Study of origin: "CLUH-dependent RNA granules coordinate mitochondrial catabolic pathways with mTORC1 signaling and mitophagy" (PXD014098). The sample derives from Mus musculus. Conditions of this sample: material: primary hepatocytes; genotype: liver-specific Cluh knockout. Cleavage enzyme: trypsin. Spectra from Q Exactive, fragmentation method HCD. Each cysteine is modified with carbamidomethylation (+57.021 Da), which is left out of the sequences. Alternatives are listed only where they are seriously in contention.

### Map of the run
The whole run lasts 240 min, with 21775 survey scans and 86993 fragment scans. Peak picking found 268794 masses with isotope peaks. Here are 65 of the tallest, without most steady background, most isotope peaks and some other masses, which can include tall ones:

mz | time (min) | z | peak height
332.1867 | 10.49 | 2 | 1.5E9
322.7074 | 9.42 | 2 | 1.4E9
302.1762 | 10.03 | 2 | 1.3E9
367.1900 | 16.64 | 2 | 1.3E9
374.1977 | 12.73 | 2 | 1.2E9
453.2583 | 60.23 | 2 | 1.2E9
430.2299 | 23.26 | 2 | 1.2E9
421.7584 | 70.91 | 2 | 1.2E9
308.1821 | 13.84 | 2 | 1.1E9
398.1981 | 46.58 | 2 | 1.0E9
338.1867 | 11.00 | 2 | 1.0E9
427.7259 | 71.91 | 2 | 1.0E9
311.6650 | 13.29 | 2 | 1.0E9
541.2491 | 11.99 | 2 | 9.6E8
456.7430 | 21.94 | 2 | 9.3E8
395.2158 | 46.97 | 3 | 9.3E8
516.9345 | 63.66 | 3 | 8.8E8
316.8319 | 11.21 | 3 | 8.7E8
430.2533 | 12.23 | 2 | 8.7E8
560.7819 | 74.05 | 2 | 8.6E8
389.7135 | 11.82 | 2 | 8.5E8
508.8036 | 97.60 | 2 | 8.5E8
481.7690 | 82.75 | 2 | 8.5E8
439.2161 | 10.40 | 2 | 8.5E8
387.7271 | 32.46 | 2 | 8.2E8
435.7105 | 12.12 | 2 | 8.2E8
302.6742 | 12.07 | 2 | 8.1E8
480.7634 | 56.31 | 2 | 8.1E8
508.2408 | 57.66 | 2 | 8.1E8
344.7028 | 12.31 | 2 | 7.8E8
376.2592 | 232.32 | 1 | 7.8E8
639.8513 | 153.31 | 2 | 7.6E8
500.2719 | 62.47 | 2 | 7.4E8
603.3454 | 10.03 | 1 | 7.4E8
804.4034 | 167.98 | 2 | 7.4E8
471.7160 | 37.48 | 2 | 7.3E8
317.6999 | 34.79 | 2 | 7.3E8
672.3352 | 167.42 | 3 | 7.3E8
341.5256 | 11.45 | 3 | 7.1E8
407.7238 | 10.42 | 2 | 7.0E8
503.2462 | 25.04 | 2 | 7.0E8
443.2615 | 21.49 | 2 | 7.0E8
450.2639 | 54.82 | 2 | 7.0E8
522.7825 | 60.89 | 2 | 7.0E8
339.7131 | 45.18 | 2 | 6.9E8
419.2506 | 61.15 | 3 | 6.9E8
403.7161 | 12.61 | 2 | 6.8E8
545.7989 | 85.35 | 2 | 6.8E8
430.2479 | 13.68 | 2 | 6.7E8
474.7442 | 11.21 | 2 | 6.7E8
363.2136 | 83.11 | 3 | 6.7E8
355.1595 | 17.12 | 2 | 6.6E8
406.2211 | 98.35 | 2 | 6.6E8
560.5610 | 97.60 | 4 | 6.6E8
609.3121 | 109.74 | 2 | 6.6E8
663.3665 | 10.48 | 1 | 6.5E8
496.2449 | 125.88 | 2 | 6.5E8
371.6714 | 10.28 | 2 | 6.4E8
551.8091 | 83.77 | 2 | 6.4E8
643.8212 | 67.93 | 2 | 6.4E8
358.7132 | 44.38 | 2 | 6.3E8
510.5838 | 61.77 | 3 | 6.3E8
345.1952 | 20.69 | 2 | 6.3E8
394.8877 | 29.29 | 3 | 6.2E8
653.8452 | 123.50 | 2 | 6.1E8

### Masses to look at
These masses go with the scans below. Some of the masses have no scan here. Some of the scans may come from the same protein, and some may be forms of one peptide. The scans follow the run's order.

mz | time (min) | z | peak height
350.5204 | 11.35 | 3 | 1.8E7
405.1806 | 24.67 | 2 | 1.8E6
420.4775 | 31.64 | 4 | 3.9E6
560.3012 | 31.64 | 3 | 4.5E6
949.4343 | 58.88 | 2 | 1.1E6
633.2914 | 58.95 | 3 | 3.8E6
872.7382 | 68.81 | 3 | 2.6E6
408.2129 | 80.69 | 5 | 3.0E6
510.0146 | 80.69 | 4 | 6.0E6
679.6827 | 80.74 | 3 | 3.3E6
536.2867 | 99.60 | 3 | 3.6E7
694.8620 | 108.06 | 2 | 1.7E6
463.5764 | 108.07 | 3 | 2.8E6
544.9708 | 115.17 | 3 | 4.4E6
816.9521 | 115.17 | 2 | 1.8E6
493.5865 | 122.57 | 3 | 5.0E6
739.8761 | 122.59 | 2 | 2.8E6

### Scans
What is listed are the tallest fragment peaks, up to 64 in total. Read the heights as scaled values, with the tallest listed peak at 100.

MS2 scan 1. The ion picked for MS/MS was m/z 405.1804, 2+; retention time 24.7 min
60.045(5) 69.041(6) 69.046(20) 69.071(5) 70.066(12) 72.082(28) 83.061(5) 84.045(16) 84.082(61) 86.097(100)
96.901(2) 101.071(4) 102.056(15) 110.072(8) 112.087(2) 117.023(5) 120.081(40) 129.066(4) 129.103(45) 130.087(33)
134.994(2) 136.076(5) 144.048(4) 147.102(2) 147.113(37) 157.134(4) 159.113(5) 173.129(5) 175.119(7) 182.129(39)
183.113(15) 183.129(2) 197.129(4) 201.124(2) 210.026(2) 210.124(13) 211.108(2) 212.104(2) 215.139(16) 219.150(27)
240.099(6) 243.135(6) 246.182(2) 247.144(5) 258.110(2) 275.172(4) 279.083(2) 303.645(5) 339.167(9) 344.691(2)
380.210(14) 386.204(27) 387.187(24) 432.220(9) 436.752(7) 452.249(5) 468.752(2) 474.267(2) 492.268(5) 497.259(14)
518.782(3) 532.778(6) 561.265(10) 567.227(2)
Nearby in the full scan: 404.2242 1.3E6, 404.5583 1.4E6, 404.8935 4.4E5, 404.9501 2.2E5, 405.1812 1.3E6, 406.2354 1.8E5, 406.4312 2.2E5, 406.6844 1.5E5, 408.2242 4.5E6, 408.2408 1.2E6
Hits: no peptide assigned

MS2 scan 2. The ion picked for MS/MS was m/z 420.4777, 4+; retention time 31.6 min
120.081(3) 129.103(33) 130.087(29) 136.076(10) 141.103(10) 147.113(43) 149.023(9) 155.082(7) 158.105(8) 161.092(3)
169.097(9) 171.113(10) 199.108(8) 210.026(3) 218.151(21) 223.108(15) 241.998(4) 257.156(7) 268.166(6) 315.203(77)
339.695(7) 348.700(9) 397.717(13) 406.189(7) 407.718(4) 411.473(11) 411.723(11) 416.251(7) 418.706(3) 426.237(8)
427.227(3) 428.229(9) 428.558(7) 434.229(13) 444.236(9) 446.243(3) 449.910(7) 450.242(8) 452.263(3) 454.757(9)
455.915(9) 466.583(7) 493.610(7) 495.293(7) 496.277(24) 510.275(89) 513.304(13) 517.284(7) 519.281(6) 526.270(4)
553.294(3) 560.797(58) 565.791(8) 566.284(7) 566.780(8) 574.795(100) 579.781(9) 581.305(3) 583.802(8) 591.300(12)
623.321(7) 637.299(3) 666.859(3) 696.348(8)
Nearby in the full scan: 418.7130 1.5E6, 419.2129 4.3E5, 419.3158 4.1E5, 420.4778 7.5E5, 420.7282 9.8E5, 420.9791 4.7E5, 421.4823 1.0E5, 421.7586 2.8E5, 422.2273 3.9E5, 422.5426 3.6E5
Hits: {"EAIREGRPQEPTPAK": "99%"}
Assigned peaks:
129.103: y1-H2O
130.087: y1-NH3
141.103: PA-CO internal
147.113: y1
158.105: y3++
169.097: PA internal
171.113: PT-CO internal
199.108: PT internal
218.151: y2
257.156: y5++
315.203: y3
397.717: b7-H2O++
416.251: y4
434.229: y8++
446.243: b8-H2O++
452.263: b4-H2O
455.915: y12+++
493.610: y13+++
495.293: y5-H2O
496.277: y5-NH3
510.275: b9-H2O++
513.304: y5
517.284: y14+++
519.281: b9++
574.795: b10-H2O++
581.305: b5-H2O
583.802: b10++
623.321: b11-H2O++

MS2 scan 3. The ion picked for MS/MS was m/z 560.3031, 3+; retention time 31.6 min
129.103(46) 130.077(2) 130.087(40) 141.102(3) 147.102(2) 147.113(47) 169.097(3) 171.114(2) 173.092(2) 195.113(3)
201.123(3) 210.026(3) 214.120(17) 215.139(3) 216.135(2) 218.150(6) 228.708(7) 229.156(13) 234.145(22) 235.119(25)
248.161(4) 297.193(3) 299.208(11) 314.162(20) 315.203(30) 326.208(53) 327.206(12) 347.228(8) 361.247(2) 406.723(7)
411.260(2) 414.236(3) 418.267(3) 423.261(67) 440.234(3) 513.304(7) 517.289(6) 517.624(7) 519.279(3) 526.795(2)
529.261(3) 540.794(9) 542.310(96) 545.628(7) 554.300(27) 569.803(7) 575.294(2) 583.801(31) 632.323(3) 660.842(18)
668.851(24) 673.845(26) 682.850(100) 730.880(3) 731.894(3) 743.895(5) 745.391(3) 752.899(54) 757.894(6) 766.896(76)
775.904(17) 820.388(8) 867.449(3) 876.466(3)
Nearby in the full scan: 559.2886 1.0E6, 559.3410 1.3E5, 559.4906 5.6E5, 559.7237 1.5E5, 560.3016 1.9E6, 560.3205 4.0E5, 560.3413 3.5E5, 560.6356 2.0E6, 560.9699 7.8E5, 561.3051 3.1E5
Same neutral mass as scan 2, in a different charge state and at about the same time. Recurring here: scan 2's b9++, b10++, y1, y2, y3, y5 and y14+++.
Hits: {"EAIREGRPQEPTPAK": "99%"}
Assigned peaks:
129.103: y1-H2O
130.087: y1-NH3
141.102: PA-CO internal
147.113: y1
169.097: PA internal
173.092: a2
201.123: y2-NH3
218.150: y2
297.193: y3-H2O
315.203: y3
406.723: b7++
513.304: y5
517.289: y14+++
517.624: y14+++ 13C
519.279: b9++
540.794: y10++
554.300: parent-H2O+++
583.801: b10++
632.323: b11++
673.845: b12-H2O++
682.850: b12++
757.894: b14-H2O++
766.896: b14++

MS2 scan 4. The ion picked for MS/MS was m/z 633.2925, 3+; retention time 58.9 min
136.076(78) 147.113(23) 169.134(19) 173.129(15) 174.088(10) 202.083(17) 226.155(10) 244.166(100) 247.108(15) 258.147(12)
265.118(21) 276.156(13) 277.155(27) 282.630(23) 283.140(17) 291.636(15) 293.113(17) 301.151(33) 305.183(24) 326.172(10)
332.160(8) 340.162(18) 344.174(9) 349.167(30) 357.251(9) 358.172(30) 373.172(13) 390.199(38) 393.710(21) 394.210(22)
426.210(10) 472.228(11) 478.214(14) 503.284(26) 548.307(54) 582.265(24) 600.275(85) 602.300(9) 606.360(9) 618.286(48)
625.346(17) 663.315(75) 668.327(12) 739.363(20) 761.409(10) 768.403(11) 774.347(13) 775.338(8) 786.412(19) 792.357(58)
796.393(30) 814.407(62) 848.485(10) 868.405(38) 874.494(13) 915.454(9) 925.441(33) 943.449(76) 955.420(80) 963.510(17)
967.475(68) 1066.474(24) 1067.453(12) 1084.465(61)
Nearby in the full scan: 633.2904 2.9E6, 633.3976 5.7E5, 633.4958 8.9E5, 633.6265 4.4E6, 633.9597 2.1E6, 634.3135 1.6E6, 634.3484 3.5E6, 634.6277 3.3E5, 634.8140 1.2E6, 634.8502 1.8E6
Hits: {"EASRSSPVEYECINEK": "99%"}
Assigned peaks:
136.076: imm Y
147.113: y1
258.147: y2-H2O
265.118: EY-CO internal
276.156: y2
293.113: EY internal
326.172: PVE internal
332.160: y5++
349.167: b7-H2O++
358.172: b7++
373.172: y3-NH3
390.199: y3
426.210: b4-H2O
472.228: b9++
478.214: y7++
503.284: y4
600.275: b6-H2O
618.286: b6
663.315: y5
774.347: y6-H2O
786.412: a8
792.357: y6
796.393: b8-H2O
814.407: b8
915.454: a9
925.441: b9-H2O
943.449: b9
955.420: y7
1084.465: y8

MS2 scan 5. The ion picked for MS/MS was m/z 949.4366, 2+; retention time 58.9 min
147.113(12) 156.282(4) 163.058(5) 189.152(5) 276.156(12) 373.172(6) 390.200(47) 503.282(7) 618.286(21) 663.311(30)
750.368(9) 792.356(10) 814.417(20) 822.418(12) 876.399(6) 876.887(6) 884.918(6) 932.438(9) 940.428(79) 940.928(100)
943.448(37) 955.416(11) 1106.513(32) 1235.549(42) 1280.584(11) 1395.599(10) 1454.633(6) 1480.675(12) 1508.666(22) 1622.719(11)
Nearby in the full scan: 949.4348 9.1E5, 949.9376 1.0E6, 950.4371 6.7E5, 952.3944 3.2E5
Same neutral mass as scan 4, in a different charge state and at about the same time. Recurring here: scan 4's b9, y1, y2, y3, y4, y5, y6 and y7.
Hits: {"EASRSSPVEYECINEK": "99%"}
Assigned peaks:
147.113: y1
276.156: y2
373.172: y3-NH3
390.200: y3
503.282: y4
618.286: b6
663.311: y5
792.356: y6
814.417: b8
876.399: y15-NH3++
884.918: y15++
940.428: parent-H2O++
940.928: parent-NH3++
943.448: b9
955.416: y7
1106.513: b10
1235.549: b11
1280.584: y10
1395.599: b12
1454.633: y12
1480.675: a13
1508.666: b13
1622.719: b14

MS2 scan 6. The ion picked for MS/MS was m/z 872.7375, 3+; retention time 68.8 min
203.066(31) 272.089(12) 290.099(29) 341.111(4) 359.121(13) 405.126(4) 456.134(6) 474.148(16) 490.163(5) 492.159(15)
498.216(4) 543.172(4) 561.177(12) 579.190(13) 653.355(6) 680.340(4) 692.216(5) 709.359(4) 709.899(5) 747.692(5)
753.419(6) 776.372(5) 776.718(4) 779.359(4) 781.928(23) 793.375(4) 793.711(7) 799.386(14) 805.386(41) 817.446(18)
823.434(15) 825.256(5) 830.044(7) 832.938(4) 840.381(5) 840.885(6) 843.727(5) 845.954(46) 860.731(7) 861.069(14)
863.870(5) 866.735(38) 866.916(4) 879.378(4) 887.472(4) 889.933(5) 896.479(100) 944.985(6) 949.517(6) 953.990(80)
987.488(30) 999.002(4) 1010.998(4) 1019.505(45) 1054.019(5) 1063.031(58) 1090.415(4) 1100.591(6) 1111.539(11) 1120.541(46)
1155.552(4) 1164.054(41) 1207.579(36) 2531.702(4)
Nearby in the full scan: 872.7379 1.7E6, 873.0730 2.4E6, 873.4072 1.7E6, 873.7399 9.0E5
Hits: unassigned

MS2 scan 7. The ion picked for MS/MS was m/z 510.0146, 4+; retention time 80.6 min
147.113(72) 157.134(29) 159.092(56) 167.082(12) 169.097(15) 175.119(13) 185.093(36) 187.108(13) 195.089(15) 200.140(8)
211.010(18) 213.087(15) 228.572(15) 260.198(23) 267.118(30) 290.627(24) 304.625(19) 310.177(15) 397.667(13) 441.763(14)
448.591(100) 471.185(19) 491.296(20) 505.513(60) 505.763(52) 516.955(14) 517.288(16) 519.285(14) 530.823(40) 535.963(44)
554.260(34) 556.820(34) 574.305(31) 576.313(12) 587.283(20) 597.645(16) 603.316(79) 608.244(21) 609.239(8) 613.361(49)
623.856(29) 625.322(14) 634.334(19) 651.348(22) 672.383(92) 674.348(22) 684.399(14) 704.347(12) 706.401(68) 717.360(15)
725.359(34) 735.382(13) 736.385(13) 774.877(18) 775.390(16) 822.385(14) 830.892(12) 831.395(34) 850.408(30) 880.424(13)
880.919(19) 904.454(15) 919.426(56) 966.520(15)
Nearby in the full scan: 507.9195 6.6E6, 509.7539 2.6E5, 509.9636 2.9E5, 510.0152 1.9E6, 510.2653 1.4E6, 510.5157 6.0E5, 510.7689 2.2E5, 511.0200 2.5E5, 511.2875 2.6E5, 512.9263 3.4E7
Hits: {"QTSDGHWLMVHRTEVIK": "99%"}
Assigned peaks:
147.113: y1
159.092: imm W
195.089: GH internal
213.087: b2-NH3
260.198: y2
304.625: b6-H2O++
397.667: b7-H2O++
441.763: y7++
471.185: b5-H2O
491.296: y8++
505.513: parent-H2O++++
505.763: parent-NH3++++
516.955: y12+++
517.288: y12+++ 13C
535.963: y13+++
556.820: y9++
574.305: y14+++
603.316: y15+++
608.244: b6-H2O
613.361: y10++
706.401: y11++
830.892: b14-H2O++
880.424: b15-H2O++
880.919: b15-NH3++

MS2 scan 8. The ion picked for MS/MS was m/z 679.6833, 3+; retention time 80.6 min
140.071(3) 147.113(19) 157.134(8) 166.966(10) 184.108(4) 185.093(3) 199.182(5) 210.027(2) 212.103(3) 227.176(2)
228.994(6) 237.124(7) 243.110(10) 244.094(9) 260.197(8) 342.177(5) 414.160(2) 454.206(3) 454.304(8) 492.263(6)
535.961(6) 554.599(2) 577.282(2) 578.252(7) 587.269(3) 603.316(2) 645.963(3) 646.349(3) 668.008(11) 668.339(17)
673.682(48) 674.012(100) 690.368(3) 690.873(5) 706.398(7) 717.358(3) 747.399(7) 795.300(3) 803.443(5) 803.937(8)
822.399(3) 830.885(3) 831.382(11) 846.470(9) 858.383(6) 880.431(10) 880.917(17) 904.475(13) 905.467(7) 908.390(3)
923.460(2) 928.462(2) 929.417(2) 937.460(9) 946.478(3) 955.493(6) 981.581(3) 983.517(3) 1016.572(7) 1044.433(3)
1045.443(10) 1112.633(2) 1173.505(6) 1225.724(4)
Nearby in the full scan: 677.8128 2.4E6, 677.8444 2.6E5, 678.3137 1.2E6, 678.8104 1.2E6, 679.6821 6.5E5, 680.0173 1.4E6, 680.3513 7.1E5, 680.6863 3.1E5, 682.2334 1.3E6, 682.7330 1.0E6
Same neutral mass as scan 7, in a different charge state and at about the same time. The peaks in common include that scan's y1, y2, y11++ and y15+++.
Hits: {"QTSDGHWLMVHRTEVIK": "99%"}
Assigned peaks:
147.113: y1
212.103: b2-H2O
260.197: y2
414.160: b4-H2O
454.206: b8-H2O++
603.316: y15+++
673.682: parent-H2O+++
674.012: parent-NH3+++
706.398: y11++
795.300: b7-NH3
803.443: y13++
830.885: b14-H2O++
831.382: b14-NH3++
880.431: b15-H2O++
880.917: b15-NH3++
904.475: y15++
908.390: b8-NH3
937.460: b16-NH3++
946.478: y16-NH3++
981.581: y8
1112.633: y9
1225.724: y10

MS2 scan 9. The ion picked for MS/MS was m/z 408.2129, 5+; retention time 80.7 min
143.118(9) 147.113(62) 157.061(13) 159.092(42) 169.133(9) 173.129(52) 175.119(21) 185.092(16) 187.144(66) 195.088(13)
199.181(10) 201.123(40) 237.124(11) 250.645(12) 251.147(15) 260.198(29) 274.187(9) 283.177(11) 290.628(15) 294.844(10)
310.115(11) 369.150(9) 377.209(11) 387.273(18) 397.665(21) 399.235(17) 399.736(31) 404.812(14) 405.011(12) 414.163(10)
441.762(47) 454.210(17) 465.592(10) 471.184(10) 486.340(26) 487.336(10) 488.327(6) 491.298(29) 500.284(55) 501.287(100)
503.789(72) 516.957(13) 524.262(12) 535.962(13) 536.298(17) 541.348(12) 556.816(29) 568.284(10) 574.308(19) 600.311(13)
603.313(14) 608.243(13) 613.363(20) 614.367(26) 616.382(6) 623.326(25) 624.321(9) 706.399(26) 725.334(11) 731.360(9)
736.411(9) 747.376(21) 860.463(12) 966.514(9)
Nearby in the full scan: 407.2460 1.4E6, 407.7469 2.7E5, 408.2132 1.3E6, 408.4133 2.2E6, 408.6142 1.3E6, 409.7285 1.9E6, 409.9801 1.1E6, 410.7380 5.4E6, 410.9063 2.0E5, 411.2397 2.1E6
The same neutral mass as scan 8, at another charge and at about the same time. Recurring here: scan 8's y1, y2, y11++ and y15+++.
Hits: {"QTSDGHWLMVHRTEVIK": "99%"}
Assigned peaks:
147.113: y1
159.092: imm W
260.198: y2
294.844: y7+++
310.115: DGH internal
397.665: b7-H2O++
404.812: parent-NH3^5
405.011: parent-NH3^5 13C
414.163: b4-H2O
441.762: y7++
454.210: b8-H2O++
471.184: b5-H2O
491.298: y8++
516.957: y12+++
524.262: HRTE internal
535.962: y13+++
536.298: y13+++ 13C
556.816: y9++
574.308: y14+++
603.313: y15+++
608.243: b6-H2O
613.363: y10++
706.399: y11++

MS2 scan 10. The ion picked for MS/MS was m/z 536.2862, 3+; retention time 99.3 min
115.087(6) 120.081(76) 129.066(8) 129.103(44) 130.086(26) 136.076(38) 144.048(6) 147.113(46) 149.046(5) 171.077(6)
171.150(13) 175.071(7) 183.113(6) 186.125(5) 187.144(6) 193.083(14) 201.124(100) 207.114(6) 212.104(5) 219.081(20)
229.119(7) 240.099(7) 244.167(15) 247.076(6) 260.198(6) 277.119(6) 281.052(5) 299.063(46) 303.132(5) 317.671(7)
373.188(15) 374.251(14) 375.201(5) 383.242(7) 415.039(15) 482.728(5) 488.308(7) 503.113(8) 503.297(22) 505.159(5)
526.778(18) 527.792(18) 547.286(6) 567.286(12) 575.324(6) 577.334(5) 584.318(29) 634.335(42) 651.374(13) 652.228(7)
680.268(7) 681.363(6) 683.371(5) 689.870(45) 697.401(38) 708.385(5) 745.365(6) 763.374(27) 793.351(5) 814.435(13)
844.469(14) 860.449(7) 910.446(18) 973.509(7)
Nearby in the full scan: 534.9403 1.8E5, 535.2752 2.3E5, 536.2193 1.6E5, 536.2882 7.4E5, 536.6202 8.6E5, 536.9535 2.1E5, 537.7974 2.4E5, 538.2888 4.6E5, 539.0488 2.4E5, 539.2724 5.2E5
Hits: {"DNRVVLFEMEARK": "99%"}
Assigned peaks:
120.081: imm F
129.103: y1-H2O
130.086: y1-NH3
147.113: y1
317.671: y5++
373.188: y6-H2O++
374.251: y3
503.297: y4
567.286: b5-NH3
584.318: b5
634.335: y5
697.401: b6
745.365: y6-H2O
763.374: y6
844.469: b7
910.446: y7
973.509: b8

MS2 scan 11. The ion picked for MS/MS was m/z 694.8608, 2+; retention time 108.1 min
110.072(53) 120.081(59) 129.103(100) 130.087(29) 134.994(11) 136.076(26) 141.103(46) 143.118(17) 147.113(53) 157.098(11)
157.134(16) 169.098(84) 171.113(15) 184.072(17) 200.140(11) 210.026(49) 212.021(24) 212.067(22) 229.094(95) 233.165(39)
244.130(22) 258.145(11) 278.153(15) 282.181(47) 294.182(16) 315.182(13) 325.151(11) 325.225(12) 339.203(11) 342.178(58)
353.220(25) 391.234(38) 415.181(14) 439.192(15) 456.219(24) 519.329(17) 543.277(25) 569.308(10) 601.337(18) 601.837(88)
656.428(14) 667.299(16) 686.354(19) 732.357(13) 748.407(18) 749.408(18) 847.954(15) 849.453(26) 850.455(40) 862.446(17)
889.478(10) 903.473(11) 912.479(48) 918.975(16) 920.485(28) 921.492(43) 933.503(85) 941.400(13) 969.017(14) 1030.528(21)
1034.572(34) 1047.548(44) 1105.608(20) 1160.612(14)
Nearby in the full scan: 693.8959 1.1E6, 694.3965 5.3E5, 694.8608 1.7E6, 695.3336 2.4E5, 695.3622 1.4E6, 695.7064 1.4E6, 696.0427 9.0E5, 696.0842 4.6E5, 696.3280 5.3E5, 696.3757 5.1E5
Hits: {"NNLNPMWKPFK": "99%"}
Assigned peaks:
120.081: imm F
129.103: y1-H2O
130.087: y1-NH3
147.113: y1
212.067: b2-NH3
229.094: b2
294.182: y2
325.151: b3-NH3
342.178: b3
391.234: y3
415.181: PMW internal
439.192: b4-NH3
456.219: b4
519.329: y4
543.277: PMWK internal
686.354: parent-NH3++
933.503: y7
1030.528: y8-NH3
1047.548: y8
Probably mixed in: LAPALATGNTVVMK (2+), giving y2 278.153, b3 282.181, b4 353.220, y7 748.407, y8 849.453, y9 920.485

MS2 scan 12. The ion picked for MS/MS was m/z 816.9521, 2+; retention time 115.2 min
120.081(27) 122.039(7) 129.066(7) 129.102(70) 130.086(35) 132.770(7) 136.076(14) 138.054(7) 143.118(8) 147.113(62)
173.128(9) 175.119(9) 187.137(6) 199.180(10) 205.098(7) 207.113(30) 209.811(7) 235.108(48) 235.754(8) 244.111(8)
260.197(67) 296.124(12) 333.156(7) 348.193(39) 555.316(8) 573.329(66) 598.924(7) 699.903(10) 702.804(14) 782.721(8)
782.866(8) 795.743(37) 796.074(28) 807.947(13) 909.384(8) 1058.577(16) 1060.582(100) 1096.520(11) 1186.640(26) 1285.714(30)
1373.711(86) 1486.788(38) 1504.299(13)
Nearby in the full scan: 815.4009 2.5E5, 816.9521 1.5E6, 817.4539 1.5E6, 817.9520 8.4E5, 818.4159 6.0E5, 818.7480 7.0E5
Hits: {"SFLVQSRLEPSELK": "99%"}
Assigned peaks:
120.081: imm F
129.102: y1-H2O
130.086: y1-NH3
147.113: y1
207.113: a2
235.108: b2
260.197: y2
348.193: b3
555.316: y5-H2O
573.329: y5
699.903: y12++
807.947: parent-H2O++
1058.577: y9
1060.582: b9
1186.640: y10
1285.714: y11
1373.711: b12
1486.788: b13

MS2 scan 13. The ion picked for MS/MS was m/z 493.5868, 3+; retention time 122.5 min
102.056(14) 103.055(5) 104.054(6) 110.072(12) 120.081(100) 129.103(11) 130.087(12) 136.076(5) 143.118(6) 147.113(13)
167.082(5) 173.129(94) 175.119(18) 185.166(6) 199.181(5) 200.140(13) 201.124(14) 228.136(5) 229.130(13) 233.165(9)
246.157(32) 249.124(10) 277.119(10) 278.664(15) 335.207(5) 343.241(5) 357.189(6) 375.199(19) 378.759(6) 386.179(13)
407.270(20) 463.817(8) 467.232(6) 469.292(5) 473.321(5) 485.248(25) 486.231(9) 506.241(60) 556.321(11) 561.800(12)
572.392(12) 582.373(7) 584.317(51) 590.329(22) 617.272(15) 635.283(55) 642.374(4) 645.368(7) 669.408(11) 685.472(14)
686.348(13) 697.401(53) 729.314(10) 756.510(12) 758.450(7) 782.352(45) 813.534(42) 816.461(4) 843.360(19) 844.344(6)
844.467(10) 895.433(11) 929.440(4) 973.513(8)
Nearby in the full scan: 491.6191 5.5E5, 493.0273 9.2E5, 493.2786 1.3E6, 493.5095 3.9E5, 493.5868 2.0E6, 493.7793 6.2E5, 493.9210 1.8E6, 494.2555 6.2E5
Against scan 10, this peptide measures about 128.10 Da lighter. Recurring here: scan 10's b5, b6, b7 and b8. Shifted by that mass: scan 10's y3 to 246.157 (y2 here), y4 to 375.199 (y3 here), y5 to 506.241 (y4 here), y6 to 635.283 (y5 here), y7 to 782.352 (y6 here).
Hits: {"DNRVVLFEMEAR": "99%"}
Assigned peaks:
102.056: imm E
104.054: imm M
120.081: imm F
175.119: y1
229.130: y2-NH3
246.157: y2
249.124: FE-CO internal
277.119: FE internal
357.189: y3-H2O
375.199: y3
386.179: b3
469.292: NRVV internal
485.248: b4
506.241: y4
556.321: a5
584.317: b5
617.272: y5-H2O
635.283: y5
669.408: a6
697.401: b6
782.352: y6
844.467: b7
895.433: y7
973.513: b8
Probably mixed in: SLERAEAGDNLGALVRGLK (4+), giving y1 147.113, b2 201.124, y4 473.321, y5 572.392, y6 685.472, b6 686.348, y7 756.510, y8 813.534, b9 929.440

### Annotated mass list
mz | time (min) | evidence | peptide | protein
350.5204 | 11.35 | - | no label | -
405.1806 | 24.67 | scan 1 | no label | -
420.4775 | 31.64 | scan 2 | EAIREGRPQEPTPAK | Srrm2
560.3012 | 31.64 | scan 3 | EAIREGRPQEPTPAK | Srrm2
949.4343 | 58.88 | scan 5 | EASRSSPVEYECINEK | Cpne3
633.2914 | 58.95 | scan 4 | EASRSSPVEYECINEK | Cpne3
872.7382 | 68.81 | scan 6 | no label | -
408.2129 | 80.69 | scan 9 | QTSDGHWLMVHRTEVIK | Cpne3
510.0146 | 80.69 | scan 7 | QTSDGHWLMVHRTEVIK | Cpne3
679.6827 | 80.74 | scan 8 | QTSDGHWLMVHRTEVIK | Cpne3
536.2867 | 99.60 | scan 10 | DNRVVLFEMEARK | Cpne3
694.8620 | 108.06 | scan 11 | NNLNPMWKPFK | Cpne3
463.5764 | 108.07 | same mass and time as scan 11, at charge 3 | NNLNPMWKPFK | Cpne3
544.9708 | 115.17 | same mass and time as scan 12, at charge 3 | SFLVQSRLEPSELK | Srrm2
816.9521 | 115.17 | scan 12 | SFLVQSRLEPSELK | Srrm2
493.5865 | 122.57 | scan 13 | DNRVVLFEMEAR | Cpne3
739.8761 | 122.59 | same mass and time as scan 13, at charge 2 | DNRVVLFEMEAR | Cpne3

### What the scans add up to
- Scans 2, 3 and 12: 2 peptides of Serine/arginine repetitive matrix protein 2 (Srrm2, Q8BTI8). These scans cover residues 1117-1130 and 2542-2556 of its 2703 residues.
- Scans 4, 5, 7, 8, 9, 10, 11 and 13: 5 peptides of Copine-3 (Cpne3, Q8BT60). These scans cover residues 137-149, 168-195 and 238-253 of its 533 residues.